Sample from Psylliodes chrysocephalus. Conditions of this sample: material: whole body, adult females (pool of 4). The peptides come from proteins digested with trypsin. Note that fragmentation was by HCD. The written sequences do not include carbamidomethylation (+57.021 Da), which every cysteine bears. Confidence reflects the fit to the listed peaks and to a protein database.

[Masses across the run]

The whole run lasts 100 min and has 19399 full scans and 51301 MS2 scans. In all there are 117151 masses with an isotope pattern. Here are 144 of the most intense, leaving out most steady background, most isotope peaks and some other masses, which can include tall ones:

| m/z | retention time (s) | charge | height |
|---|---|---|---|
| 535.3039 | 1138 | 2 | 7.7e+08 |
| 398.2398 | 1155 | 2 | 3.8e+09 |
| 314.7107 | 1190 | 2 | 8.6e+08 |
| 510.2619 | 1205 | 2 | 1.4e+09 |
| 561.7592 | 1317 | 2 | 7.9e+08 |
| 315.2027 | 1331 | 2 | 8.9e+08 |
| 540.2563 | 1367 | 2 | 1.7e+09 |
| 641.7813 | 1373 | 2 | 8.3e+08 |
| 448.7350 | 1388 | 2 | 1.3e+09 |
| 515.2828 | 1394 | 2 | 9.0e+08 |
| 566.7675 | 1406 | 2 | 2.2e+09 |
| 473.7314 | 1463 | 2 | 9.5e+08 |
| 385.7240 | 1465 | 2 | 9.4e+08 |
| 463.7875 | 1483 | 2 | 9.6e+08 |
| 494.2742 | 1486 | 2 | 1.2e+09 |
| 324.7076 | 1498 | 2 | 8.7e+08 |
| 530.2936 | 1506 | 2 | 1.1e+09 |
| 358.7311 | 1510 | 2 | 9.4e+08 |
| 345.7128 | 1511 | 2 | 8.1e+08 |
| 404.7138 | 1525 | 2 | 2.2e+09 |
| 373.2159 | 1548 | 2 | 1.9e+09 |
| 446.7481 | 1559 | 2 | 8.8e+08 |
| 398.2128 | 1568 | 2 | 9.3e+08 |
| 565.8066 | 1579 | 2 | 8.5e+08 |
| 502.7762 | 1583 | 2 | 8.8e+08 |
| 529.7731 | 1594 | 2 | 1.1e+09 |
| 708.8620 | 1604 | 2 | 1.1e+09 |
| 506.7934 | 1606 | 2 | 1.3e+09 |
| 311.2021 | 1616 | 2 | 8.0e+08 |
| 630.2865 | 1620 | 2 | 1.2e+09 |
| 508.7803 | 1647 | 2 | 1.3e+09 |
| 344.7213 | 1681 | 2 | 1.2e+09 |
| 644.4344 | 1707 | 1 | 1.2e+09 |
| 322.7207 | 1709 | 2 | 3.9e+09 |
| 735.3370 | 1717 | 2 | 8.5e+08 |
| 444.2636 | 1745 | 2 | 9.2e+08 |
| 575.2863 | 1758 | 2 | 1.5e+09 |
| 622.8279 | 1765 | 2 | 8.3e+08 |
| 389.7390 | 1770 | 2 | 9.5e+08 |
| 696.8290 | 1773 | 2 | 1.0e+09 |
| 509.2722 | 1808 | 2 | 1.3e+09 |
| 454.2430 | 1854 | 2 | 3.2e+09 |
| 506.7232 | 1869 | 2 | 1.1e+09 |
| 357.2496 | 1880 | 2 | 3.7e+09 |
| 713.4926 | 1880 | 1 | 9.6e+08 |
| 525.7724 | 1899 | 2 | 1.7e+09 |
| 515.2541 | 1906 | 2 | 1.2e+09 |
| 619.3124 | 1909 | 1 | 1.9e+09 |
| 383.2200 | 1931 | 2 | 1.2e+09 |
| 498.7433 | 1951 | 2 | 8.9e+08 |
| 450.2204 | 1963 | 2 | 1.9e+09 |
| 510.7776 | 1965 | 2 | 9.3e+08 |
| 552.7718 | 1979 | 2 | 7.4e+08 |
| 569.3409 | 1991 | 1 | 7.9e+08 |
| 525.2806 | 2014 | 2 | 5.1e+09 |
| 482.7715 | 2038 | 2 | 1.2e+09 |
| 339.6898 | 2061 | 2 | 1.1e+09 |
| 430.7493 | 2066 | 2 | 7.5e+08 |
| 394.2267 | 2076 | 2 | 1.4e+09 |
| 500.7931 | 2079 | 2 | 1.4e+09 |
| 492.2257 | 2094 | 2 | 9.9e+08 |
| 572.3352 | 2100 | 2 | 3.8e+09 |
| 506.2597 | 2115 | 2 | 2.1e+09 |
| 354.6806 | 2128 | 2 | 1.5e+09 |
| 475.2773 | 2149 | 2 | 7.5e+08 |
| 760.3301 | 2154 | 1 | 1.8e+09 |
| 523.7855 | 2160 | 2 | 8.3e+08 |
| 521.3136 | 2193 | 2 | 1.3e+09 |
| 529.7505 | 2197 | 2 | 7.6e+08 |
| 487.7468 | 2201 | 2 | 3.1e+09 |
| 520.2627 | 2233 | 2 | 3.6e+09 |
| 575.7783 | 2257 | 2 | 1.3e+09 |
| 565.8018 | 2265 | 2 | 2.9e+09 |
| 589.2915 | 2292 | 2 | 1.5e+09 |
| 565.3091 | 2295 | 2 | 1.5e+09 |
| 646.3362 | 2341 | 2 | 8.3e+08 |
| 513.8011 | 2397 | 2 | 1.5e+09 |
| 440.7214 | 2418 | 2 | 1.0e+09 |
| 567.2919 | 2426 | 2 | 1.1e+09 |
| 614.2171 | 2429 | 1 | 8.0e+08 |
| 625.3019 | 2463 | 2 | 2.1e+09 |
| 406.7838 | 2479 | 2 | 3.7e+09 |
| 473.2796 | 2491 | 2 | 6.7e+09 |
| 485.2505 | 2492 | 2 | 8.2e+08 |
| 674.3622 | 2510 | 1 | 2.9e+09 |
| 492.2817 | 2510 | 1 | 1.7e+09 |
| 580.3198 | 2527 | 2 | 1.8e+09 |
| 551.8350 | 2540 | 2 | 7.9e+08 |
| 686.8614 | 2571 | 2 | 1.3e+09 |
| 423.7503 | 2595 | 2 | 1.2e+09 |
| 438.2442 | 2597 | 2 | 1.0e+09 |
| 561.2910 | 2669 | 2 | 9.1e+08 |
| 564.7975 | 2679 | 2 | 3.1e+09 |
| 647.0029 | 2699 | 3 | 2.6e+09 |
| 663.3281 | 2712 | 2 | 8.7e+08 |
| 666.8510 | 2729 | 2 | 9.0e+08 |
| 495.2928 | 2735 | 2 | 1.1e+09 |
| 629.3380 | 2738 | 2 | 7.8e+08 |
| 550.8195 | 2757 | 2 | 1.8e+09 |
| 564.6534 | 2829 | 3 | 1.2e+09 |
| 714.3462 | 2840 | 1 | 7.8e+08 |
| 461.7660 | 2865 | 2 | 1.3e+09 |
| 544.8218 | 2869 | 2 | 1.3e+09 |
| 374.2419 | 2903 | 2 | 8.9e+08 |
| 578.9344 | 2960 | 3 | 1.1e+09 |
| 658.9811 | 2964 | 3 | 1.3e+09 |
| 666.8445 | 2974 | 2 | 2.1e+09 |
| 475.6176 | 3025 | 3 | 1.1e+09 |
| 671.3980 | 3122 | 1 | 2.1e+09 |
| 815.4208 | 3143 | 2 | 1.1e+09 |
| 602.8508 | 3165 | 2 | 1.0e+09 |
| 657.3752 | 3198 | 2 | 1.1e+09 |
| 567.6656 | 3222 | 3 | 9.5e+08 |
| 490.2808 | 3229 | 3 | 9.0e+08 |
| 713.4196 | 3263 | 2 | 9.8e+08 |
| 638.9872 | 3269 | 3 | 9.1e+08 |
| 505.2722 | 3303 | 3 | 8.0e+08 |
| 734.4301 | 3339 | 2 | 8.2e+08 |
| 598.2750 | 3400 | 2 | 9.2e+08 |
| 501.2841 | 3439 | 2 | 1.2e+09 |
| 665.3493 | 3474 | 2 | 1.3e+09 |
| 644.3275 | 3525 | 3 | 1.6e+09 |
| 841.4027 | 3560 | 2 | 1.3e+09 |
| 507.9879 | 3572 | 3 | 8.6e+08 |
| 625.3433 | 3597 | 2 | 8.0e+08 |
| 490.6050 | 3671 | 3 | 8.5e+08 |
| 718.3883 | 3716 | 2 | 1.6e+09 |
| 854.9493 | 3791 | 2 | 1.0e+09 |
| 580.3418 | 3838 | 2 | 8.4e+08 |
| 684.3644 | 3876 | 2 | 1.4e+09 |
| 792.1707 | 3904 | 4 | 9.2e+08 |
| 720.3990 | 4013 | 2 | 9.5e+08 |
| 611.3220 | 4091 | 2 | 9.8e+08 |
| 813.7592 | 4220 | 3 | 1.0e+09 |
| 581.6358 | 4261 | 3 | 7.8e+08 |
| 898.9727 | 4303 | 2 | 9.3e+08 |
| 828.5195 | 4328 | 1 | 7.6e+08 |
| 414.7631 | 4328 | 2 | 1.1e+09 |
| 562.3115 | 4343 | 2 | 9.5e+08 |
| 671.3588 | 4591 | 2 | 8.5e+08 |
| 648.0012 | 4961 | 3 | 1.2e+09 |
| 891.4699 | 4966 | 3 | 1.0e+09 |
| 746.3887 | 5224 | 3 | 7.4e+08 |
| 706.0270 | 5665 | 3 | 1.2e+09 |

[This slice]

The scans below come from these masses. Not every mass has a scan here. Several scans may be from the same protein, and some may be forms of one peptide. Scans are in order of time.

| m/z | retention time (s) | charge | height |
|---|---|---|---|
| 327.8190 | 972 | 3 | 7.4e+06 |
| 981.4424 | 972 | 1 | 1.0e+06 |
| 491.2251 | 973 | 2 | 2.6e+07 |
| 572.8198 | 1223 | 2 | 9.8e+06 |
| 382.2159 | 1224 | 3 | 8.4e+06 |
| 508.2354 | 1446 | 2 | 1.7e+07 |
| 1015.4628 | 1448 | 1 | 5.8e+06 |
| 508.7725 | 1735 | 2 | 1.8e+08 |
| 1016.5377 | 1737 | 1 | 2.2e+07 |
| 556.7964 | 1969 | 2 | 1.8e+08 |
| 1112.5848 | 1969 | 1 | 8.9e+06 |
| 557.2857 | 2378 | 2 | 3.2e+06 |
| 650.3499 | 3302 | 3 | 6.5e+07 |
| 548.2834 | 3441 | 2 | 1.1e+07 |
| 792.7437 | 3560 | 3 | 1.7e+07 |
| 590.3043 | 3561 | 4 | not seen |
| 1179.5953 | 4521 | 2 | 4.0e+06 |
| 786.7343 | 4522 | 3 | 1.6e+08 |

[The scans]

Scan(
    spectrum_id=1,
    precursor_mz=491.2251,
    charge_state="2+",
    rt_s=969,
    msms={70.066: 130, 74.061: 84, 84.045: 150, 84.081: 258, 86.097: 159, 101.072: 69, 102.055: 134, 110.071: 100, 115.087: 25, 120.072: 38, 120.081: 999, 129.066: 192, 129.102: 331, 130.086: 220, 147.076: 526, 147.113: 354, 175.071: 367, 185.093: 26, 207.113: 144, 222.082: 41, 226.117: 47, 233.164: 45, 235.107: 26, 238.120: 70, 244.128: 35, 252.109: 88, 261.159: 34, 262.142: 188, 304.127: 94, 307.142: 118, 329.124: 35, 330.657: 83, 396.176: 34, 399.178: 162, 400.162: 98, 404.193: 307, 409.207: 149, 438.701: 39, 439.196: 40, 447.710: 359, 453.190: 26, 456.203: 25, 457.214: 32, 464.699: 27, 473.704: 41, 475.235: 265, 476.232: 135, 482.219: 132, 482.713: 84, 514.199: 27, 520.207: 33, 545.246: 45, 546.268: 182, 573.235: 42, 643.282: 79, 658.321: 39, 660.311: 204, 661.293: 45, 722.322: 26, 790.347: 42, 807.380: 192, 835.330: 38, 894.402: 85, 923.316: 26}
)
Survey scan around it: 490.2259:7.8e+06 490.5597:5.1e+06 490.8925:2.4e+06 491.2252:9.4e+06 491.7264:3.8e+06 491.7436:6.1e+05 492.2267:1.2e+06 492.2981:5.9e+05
Explained peaks: 84.08 is Imm-K-NH3; 110.07 is Imm-H; 120.08 is Imm-F; 129.10 is y1-H2O; 130.09 is y1-NH3; 147.08 is a2; 147.11 is y1; 175.07 is b2; 207.11 is internal SF-CO; 235.11 is internal SF; 244.13 is y2-H2O; 252.11 is internal NH; 262.14 is y2; 304.13 is b3-H2O; 330.66 is y5^2; 399.18 is internal FNH; 400.16 is internal HFD; 404.19 is y6^2; 409.21 is y3; 438.70 is y7-H2O^2; 439.20 is y7-NH3^2; 447.71 is y7^2; 482.22 is p-H2O^2; 482.71 is p-NH3^2; 545.25 is a5; 546.27 is y4; 573.24 is b5; 643.28 is y5-NH3; 660.31 is y5; 790.35 is y6-NH3; 807.38 is y6; 835.33 is b7; 894.40 is y7
Suggested sequence: SSFNHFDK (almost certain)

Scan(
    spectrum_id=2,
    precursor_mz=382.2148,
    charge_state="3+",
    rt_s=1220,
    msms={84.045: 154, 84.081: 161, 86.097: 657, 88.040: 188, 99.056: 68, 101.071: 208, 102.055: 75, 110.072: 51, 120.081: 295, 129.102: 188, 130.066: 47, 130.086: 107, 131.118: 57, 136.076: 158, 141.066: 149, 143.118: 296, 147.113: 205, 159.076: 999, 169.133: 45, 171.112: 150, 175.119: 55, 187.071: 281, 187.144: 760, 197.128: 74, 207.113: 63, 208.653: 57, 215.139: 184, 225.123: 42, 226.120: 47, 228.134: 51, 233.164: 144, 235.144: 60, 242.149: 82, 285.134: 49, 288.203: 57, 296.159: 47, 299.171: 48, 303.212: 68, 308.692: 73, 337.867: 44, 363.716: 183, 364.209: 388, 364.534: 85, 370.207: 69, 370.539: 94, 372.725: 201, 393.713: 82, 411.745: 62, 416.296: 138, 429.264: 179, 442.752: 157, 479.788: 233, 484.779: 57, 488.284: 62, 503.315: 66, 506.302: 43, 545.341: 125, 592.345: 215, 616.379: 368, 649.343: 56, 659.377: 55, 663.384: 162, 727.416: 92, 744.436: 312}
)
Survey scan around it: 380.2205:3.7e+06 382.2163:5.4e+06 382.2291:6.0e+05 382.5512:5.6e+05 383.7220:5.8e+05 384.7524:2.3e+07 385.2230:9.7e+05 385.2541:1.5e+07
Explained peaks: 84.05 is Imm-E-H2O; 84.08 is Imm-K-NH3; 86.10 is Imm-L/I; 88.04 is a1; 101.07 is Imm-Q; 102.06 is Imm-E; 129.10 is y1-H2O; 130.09 is y1-NH3; 147.11 is y1; 159.08 is a2; 187.07 is b2; 187.14 is internal TL-CO; 197.13 is internal TL-H2O; 208.65 is y3^2; 215.14 is internal TL; 242.15 is internal LQ; 303.21 is y2; 308.69 is y5^2; 363.72 is y6-H2O^2; 364.21 is y6-NH3^2; 372.73 is y6^2; 416.30 is y3; 429.26 is y7^2; 479.79 is y8^2; 506.30 is y9-H2O^2; 545.34 is y4; 616.38 is y5; 727.42 is y6-NH3; 744.44 is y6
Suggested sequence: DATLQAELRK (almost certain)

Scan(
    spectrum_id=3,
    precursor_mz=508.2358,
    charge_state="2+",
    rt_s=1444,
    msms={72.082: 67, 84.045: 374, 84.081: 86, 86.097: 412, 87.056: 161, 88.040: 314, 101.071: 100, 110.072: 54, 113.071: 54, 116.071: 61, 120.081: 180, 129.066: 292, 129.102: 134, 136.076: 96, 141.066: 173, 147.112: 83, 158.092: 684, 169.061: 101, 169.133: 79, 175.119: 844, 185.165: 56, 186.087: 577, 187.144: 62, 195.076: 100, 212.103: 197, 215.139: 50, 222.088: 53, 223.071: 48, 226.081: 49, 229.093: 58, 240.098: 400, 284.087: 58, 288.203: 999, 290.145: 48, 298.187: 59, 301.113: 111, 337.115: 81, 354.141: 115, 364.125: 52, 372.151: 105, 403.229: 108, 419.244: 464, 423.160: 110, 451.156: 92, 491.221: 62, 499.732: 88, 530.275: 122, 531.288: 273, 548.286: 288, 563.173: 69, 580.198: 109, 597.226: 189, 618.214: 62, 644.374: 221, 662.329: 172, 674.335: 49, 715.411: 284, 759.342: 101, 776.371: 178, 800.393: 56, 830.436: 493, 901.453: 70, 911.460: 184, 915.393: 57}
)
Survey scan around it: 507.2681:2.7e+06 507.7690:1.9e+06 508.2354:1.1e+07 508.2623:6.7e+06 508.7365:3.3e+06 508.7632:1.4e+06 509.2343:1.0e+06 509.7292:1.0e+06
Explained peaks: 84.05 is a1; 86.10 is Imm-L/I; 87.06 is Imm-N; 101.07 is Imm-Q; 158.09 is y1-NH3; 175.12 is y1; 212.10 is a2; 222.09 is b2-H2O; 223.07 is b2-NH3; 229.09 is internal NN; 240.10 is b2; 288.20 is y2; 337.12 is b3-NH3; 354.14 is b3; 419.24 is y3; 451.16 is b4-NH3; 530.28 is y4-H2O; 548.29 is y4; 580.20 is b5-NH3; 597.23 is b5; 662.33 is y5; 759.34 is y6-NH3; 776.37 is y6
Suggested sequence: [-17.0265]-QQNNEMLR (almost certain)
Looks chimeric with: NADALQDIR/2 at m/z 508.26, with 186.09 is b2; 301.11 is b3; 372.15 is b4; 403.23 is y3; 531.29 is y4; 644.37 is y5; 715.41 is y6; 830.44 is y7

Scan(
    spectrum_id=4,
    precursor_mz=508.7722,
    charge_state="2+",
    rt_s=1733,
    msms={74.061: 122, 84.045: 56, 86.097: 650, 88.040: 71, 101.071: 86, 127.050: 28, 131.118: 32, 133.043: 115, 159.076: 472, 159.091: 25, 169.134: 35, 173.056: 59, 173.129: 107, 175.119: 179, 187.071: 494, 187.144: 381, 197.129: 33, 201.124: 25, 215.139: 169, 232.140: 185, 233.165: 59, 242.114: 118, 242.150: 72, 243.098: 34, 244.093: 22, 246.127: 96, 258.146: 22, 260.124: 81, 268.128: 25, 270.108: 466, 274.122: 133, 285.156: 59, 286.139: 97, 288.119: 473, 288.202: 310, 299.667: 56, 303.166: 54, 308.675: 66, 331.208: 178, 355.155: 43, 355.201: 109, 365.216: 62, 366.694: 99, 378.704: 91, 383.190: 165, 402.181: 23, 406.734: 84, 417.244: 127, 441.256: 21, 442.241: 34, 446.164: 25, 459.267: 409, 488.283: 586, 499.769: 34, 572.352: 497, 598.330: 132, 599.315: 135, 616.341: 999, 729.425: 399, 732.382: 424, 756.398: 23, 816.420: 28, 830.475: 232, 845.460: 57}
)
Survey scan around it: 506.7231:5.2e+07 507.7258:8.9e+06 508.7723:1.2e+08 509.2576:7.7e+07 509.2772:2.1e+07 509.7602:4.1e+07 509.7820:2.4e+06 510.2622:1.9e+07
Compared with scan 2, the neutral mass is about 128.09 Da lighter. Recurring here: that scan's b2. Moved by the same mass: that scan's y2 to 175.12 (y1 here), y3 to 288.20 (y2 here), y4 to 417.24 (y3 here), y5 to 488.28 (y4 here), y6 to 616.34 (y5 here).
Explained peaks: 74.06 is Imm-T; 84.05 is Imm-E-H2O; 86.10 is Imm-L/I; 88.04 is a1; 101.07 is Imm-Q; 159.08 is a2; 175.12 is y1; 187.07 is b2; 187.14 is internal TL-CO; 197.13 is internal TL-H2O; 215.14 is internal TL; 242.15 is internal LQ; 260.12 is a3; 270.11 is b3-H2O; 288.12 is b3; 288.20 is y2; 299.67 is y5-H2O^2; 308.68 is y5^2; 365.22 is y6^2; 383.19 is b4-H2O; 406.73 is y7-H2O^2; 417.24 is y3; 488.28 is y4; 499.77 is p-H2O^2; 598.33 is y5-H2O; 599.32 is y5-NH3; 616.34 is y5; 729.43 is y6; 830.48 is y7
Suggested sequence: DATLQAELR (almost certain)

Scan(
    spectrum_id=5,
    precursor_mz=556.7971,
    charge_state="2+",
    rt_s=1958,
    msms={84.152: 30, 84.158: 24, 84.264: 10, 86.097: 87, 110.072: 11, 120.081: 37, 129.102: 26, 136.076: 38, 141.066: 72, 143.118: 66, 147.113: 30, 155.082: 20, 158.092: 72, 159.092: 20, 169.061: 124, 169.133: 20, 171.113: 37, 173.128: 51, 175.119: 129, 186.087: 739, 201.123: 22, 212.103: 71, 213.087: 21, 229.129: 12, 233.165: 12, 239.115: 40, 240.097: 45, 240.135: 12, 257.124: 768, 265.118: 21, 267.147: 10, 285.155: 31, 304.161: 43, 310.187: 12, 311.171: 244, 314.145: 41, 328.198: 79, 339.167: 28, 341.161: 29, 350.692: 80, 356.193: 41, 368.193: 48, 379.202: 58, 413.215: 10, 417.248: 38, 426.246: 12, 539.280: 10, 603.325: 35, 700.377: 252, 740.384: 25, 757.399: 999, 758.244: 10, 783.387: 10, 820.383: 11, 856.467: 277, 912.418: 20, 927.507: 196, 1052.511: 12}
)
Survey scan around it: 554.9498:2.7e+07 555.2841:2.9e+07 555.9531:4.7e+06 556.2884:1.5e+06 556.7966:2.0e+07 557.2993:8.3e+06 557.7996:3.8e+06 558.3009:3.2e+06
Explained peaks: 86.10 is Imm-L/I; 143.12 is internal AV-CO; 155.08 is internal GP; 158.09 is a2; 159.09 is Imm-W; 169.06 is b2-NH3; 171.11 is internal AV; 175.12 is y1; 186.09 is b2; 229.13 is a3; 239.12 is b3-H2O; 240.10 is b3-NH3; 257.12 is b3; 285.16 is internal NAV; 304.16 is y2; 328.20 is a4; 339.17 is b4-NH3; 341.16 is internal GPW; 350.69 is y5^2; 356.19 is b4; 379.20 is y6^2; 413.22 is b5; 417.25 is y3; 603.33 is y4; 700.38 is y5; 757.40 is y6; 856.47 is y7; 927.51 is y8
Suggested sequence: ANAVGPWIER (almost certain)

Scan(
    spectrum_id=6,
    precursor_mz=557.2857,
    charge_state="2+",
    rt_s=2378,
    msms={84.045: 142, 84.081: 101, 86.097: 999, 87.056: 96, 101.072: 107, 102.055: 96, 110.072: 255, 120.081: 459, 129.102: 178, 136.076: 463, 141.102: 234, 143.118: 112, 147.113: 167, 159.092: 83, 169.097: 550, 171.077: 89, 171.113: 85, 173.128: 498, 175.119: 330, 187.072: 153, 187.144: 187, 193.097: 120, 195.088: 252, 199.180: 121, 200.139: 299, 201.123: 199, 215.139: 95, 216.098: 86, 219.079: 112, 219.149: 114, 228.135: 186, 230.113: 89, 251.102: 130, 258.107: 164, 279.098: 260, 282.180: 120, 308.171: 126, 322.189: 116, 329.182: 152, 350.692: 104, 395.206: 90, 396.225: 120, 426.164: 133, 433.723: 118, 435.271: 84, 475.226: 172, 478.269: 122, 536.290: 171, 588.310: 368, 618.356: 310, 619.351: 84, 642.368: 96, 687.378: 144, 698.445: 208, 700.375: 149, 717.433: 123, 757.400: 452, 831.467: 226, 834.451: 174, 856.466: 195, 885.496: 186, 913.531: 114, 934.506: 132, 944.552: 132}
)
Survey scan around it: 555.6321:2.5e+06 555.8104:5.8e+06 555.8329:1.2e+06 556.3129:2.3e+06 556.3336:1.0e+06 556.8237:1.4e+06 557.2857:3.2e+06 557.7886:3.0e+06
Relative to scan 5, this peptide measures about 0.98 Da heavier. The peaks in common include scan 5's y1, y5, y5^2, y6 and y7. Shifted by that mass: scan 5's b3 to 258.11.
Explained peaks: 84.05 is Imm-E-H2O; 86.10 is Imm-L/I; 102.06 is Imm-E; 159.09 is Imm-W; 175.12 is y1; 187.07 is b2; 228.14 is internal AVG; 230.11 is a3; 258.11 is b3; 350.69 is y5^2; 700.38 is y5; 757.40 is y6; 856.47 is y7
Suggested sequence: AN[+0.9840]AVGPWIER (almost certain)

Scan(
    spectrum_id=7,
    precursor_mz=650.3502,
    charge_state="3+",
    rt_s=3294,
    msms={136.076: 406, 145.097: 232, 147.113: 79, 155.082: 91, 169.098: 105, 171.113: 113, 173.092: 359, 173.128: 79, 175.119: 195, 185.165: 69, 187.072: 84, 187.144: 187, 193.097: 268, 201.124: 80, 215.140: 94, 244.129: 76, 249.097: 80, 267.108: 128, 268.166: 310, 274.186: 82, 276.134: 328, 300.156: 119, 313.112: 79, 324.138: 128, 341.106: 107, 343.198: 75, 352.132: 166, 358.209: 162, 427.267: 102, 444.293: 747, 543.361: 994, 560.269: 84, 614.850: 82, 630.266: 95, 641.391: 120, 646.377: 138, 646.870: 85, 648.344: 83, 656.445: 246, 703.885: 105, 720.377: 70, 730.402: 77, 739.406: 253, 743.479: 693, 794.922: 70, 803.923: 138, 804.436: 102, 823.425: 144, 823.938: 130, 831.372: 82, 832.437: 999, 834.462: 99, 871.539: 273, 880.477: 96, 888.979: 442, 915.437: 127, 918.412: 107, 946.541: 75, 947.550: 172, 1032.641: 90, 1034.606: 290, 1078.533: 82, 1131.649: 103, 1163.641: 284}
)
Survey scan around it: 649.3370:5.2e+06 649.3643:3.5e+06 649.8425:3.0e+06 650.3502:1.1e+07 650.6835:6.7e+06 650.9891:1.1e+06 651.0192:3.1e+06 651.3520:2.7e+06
Explained peaks: 136.08 is Imm-Y; 145.10 is a2; 155.08 is b2-H2O; 171.11 is internal LG; 173.09 is b2; 173.13 is internal SI-CO; 175.12 is y1; 187.07 is internal GE; 187.14 is internal TL-CO; 201.12 is internal SI; 215.14 is internal TL; 244.13 is internal DK; 268.17 is b3-H2O; 274.19 is y2; 300.16 is internal LGE; 343.20 is b4; 427.27 is y4-NH3; 444.29 is y4; 543.36 is y5; 646.38 is y11^2; 656.45 is y6; 703.89 is y12^2; 730.40 is y13-H2O^2; 739.41 is y13^2; 743.48 is y7; 794.92 is y14-H2O^2; 803.92 is y14^2; 823.43 is y15-H2O^2; 832.44 is y15^2; 871.54 is y8; 888.98 is y16^2; 915.44 is b9; 1034.61 is y9; 1163.64 is y10
Suggested sequence: ATLGEADKEYQSIVGLVR (almost certain)

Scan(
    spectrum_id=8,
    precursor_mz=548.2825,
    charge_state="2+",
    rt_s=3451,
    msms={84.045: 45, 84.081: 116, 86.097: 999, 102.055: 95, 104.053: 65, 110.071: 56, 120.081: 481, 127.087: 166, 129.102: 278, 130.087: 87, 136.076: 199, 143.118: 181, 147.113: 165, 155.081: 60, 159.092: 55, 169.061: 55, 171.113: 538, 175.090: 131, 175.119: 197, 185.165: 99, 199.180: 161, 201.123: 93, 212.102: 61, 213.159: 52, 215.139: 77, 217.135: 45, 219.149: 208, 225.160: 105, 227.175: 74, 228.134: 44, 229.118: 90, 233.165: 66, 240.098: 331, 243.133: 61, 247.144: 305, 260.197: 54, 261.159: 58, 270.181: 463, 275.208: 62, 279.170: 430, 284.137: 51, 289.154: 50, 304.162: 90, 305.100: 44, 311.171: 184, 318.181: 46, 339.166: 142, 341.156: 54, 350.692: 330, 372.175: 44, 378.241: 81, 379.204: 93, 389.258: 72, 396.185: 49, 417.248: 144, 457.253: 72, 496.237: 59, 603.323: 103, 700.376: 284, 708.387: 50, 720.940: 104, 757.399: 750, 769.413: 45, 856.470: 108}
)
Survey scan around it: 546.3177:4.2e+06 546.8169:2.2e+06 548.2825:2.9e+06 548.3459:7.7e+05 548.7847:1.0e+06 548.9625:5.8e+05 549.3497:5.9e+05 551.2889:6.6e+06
Relative to scan 5, the neutral mass is about 17.03 Da lighter. Recurring here: scan 5's y2, y3, y4, y5, y5^2, y6, y6^2 and y7. Moved by the same mass: scan 5's b2 to 169.06, b3 to 240.10, b4 to 339.17, b5 to 396.19.
Explained peaks: 84.05 is Imm-E-H2O; 86.10 is Imm-L/I; 102.06 is Imm-E; 159.09 is Imm-W; 169.06 is b2; 175.12 is y1; 212.10 is a3; 228.13 is internal AVG; 240.10 is b3; 304.16 is y2; 311.17 is a4; 339.17 is b4; 350.69 is y5^2; 379.20 is y6^2; 396.19 is b5; 417.25 is y3; 603.32 is y4; 700.38 is y5; 757.40 is y6; 856.47 is y7
Suggested sequence: AN[-17.0265]AVGPWIER (more likely than not)

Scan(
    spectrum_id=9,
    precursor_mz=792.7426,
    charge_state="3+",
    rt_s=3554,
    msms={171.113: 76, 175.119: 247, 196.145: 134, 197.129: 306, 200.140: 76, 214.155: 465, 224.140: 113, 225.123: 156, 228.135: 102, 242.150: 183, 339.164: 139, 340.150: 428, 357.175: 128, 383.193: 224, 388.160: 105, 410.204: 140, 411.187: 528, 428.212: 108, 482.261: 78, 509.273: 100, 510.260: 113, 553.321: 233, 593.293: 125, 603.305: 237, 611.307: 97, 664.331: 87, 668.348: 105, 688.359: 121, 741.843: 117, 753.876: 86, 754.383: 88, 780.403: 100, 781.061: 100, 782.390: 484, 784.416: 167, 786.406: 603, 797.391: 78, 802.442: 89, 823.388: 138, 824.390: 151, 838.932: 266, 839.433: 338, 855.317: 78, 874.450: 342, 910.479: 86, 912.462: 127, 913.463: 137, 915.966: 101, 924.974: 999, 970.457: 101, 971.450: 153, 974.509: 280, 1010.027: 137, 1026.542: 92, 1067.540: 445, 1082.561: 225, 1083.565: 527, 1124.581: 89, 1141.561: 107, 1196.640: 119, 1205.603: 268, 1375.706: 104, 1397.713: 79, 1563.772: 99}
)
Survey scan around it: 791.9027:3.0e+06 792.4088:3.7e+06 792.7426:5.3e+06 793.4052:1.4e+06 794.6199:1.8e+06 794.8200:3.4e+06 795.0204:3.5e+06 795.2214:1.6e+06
Explained peaks: 171.11 is internal AV; 175.12 is y1; 214.16 is a2; 224.14 is b2-H2O; 225.12 is b2-NH3; 242.15 is b2; 339.16 is b3-H2O; 340.15 is b3-NH3; 357.18 is b3; 410.20 is b4-H2O; 411.19 is b4-NH3; 428.21 is b4; 509.27 is b5-H2O; 510.26 is b5-NH3; 553.32 is y4; 603.31 is y10^2; 611.31 is b6-NH3; 668.35 is y5; 688.36 is y12^2; 753.88 is y13^2; 754.38 is y13^2 isotope; 782.39 is y14^2; 786.41 is p-H2O^3; 797.39 is y6; 838.93 is y15^2; 839.43 is y15^2 isotope; 874.45 is y16^2; 910.48 is y7; 915.97 is y17-H2O^2; 924.97 is y17^2; 974.51 is y18^2; 1010.03 is y19^2; 1067.54 is y20^2; 1205.60 is y10; 1375.71 is y12; 1563.77 is y14
Suggested sequence: QLDAVTAIGMGLHGTLEDQLHR via the M+1 peak (almost certain)

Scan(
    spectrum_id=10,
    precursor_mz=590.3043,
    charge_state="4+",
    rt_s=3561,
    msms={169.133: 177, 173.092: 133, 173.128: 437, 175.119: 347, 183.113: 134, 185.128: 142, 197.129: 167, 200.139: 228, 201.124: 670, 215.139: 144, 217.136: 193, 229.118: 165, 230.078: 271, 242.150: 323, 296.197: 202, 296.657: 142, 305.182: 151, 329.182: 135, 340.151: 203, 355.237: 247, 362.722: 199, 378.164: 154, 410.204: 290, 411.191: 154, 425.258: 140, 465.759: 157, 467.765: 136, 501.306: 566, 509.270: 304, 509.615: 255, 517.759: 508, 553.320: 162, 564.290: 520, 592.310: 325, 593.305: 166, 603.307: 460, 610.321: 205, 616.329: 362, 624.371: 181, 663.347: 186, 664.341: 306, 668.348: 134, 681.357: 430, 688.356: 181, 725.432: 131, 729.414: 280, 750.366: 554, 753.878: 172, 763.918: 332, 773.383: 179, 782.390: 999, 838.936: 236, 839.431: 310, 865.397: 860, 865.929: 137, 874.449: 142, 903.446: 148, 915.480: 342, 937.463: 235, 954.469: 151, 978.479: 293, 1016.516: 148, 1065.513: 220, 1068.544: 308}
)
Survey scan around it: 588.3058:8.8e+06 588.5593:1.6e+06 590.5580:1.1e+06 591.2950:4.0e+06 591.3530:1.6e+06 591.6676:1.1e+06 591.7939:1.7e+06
Explained peaks: 175.12 is y1; 197.13 is a2; 242.15 is internal AIG; 340.15 is b3; 411.19 is b4; 425.26 is y3; 553.32 is y4; 603.31 is y10^2; 668.35 is y5; 688.36 is y12^2; 753.88 is y13^2; 773.38 is y14-H2O^2; 782.39 is y14^2; 838.94 is y15^2; 839.43 is y15^2 isotope; 865.93 is y16-NH3^2; 874.45 is y16^2; 903.45 is b18^2; 1068.54 is y9
Suggested sequence: [-17.0265]-QLDAVTAIGMGLHGTLEDQLHR (almost certain)

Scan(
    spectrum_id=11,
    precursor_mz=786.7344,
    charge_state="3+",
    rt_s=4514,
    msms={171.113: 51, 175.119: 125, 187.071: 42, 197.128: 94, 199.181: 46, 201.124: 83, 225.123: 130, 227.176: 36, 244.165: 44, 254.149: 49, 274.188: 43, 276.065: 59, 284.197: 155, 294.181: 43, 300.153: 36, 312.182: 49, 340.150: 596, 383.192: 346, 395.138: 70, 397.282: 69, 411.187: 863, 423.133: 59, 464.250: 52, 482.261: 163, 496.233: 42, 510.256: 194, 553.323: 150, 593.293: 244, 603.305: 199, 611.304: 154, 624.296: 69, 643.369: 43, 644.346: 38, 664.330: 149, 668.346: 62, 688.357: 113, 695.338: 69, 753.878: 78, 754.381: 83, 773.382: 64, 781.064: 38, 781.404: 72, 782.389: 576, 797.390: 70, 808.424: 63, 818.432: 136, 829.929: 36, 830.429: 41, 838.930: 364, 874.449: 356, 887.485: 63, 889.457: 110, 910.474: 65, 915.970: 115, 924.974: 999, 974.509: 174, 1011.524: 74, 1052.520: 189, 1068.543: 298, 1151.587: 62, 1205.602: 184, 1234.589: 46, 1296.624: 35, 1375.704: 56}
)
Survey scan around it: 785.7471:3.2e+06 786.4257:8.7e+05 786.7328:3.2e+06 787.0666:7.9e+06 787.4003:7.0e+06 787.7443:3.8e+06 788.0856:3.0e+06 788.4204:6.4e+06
The same neutral mass as scan 10, in a different charge state, but 16 min later. Shared peaks include scan 10's y5, y9, y10^2, y12^2, y13^2, y14^2, y15^2 and y16^2.
Explained peaks: 171.11 is internal AV; 175.12 is y1; 187.07 is internal DA; 197.13 is a2; 201.12 is internal VT; 225.12 is b2; 300.15 is internal LDA; 312.18 is y2; 340.15 is b3; 383.19 is a4; 411.19 is b4; 482.26 is a5; 510.26 is b5; 553.32 is y4; 593.29 is b6-H2O; 603.31 is y10^2; 611.30 is b6; 664.33 is b7-H2O; 668.35 is y5; 688.36 is y12^2; 753.88 is y13^2; 754.38 is y13^2 isotope; 773.38 is y14-H2O^2; 781.06 is p-NH3^3; 781.40 is b16^2; 782.39 is y14^2; 797.39 is y6; 829.93 is y15-H2O^2; 830.43 is y15-H2O^2 isotope; 838.93 is y15^2; 874.45 is y16^2; 910.47 is y7; 915.97 is y17-H2O^2; 924.97 is y17^2; 974.51 is y18^2; 1011.52 is y8; 1068.54 is y9; 1205.60 is y10; 1375.70 is y12
Suggested sequence: [-17.0265]-QLDAVTAIGMGLHGTLEDQLHR (almost certain)

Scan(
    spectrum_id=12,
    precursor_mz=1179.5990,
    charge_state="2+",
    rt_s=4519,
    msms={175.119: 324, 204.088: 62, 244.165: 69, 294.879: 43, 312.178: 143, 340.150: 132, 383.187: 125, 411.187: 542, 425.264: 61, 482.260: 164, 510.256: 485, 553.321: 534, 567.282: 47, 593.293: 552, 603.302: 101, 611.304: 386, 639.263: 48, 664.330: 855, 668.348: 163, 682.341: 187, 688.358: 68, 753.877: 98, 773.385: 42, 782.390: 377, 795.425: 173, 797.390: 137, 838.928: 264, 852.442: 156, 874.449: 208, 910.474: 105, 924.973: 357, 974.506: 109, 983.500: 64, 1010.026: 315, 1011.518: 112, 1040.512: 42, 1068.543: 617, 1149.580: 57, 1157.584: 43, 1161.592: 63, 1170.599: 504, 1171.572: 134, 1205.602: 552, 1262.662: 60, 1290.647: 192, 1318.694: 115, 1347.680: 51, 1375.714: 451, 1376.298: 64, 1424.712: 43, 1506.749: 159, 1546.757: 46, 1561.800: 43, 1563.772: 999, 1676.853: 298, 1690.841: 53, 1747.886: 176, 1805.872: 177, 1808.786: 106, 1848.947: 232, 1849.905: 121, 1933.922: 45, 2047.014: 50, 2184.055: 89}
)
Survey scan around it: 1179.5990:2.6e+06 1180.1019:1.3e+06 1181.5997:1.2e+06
Same neutral mass as scan 11, in a different charge state and at about the same time. Shared peaks include that scan's y12, y12^2, y13^2, y14^2, y15^2, y16^2, y17^2 and y18^2.
Explained peaks: 175.12 is y1; 312.18 is y2; 340.15 is b3; 411.19 is b4; 425.26 is y3; 482.26 is a5; 510.26 is b5; 553.32 is y4; 593.29 is b6-H2O; 611.30 is b6; 664.33 is b7-H2O; 668.35 is y5; 682.34 is b7; 688.36 is y12^2; 753.88 is y13^2; 773.39 is y14-H2O^2; 782.39 is y14^2; 795.43 is b8; 797.39 is y6; 838.93 is y15^2; 852.44 is b9; 874.45 is y16^2; 910.47 is y7; 924.97 is y17^2; 974.51 is y18^2; 1010.03 is y19^2; 1011.52 is y8; 1040.51 is b11; 1068.54 is y9; 1170.60 is p-H2O^2; 1205.60 is y10; 1262.66 is a13; 1290.65 is b13; 1318.69 is y11; 1347.68 is b14; 1375.71 is y12; 1506.75 is y13; 1546.76 is y14-NH3; 1561.80 is b16; 1563.77 is y14; 1676.85 is y15; 1690.84 is b17; 1747.89 is y16; 1805.87 is b18; 1848.95 is y17; 1933.92 is b19; 2047.01 is b20
Suggested sequence: [-17.0265]-QLDAVTAIGMGLHGTLEDQLHR (almost certain)

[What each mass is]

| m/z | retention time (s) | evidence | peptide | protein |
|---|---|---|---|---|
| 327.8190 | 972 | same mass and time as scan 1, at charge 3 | SSFNHFDK | Alpha-actinin, sarcomeric (A0A9P0CRR4) |
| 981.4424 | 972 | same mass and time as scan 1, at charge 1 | SSFNHFDK | Alpha-actinin, sarcomeric (A0A9P0CRR4) |
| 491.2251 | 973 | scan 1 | SSFNHFDK | Alpha-actinin, sarcomeric (A0A9P0CRR4) |
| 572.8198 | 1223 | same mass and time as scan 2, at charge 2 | DATLQAELRK | Alpha-actinin, sarcomeric (A0A9P0CRR4) |
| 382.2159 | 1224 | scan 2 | DATLQAELRK | Alpha-actinin, sarcomeric (A0A9P0CRR4) |
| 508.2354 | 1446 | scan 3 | [-17.0265]-QQNNEMLR | Alpha-actinin, sarcomeric (A0A9P0CRR4) |
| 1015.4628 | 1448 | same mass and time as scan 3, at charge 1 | [-17.0265]-QQNNEMLR | Alpha-actinin, sarcomeric (A0A9P0CRR4) |
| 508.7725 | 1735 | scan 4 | DATLQAELR | Alpha-actinin, sarcomeric (A0A9P0CRR4) |
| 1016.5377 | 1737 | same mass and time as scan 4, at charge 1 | DATLQAELR | Alpha-actinin, sarcomeric (A0A9P0CRR4) |
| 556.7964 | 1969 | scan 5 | ANAVGPWIER | Alpha-actinin, sarcomeric (A0A9P0CRR4) |
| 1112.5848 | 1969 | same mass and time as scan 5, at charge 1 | ANAVGPWIER | Alpha-actinin, sarcomeric (A0A9P0CRR4) |
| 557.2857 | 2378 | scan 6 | AN[+0.9840]AVGPWIER | Alpha-actinin, sarcomeric (A0A9P0CRR4) |
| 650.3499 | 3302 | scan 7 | ATLGEADKEYQSIVGLVR | Alpha-actinin, sarcomeric (A0A9P0CRR4) |
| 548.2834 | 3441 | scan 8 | AN[-17.0265]AVGPWIER (uncertain) | Alpha-actinin, sarcomeric (A0A9P0CRR4), if the peptide is right |
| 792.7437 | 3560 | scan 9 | QLDAVTAIGMGLHGTLEDQLHR via the M+1 peak | Alpha-actinin, sarcomeric (A0A9P0CRR4) |
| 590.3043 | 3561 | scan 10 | [-17.0265]-QLDAVTAIGMGLHGTLEDQLHR | Alpha-actinin, sarcomeric (A0A9P0CRR4) |
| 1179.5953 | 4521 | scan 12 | [-17.0265]-QLDAVTAIGMGLHGTLEDQLHR | Alpha-actinin, sarcomeric (A0A9P0CRR4) |
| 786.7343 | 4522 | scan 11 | [-17.0265]-QLDAVTAIGMGLHGTLEDQLHR | Alpha-actinin, sarcomeric (A0A9P0CRR4) |

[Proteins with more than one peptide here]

- Scans 1, 2, 3, 4, 5, 6, 7, 9, 10, 11 and 12: 7 peptides of Alpha-actinin, sarcomeric (PSYICH_LOCUS5733, A0A9P0CRR4). These scans cover residues 549-566, 662-679, 686-717 and 800-807 of its 939 residues. Scan 8 may belong here too.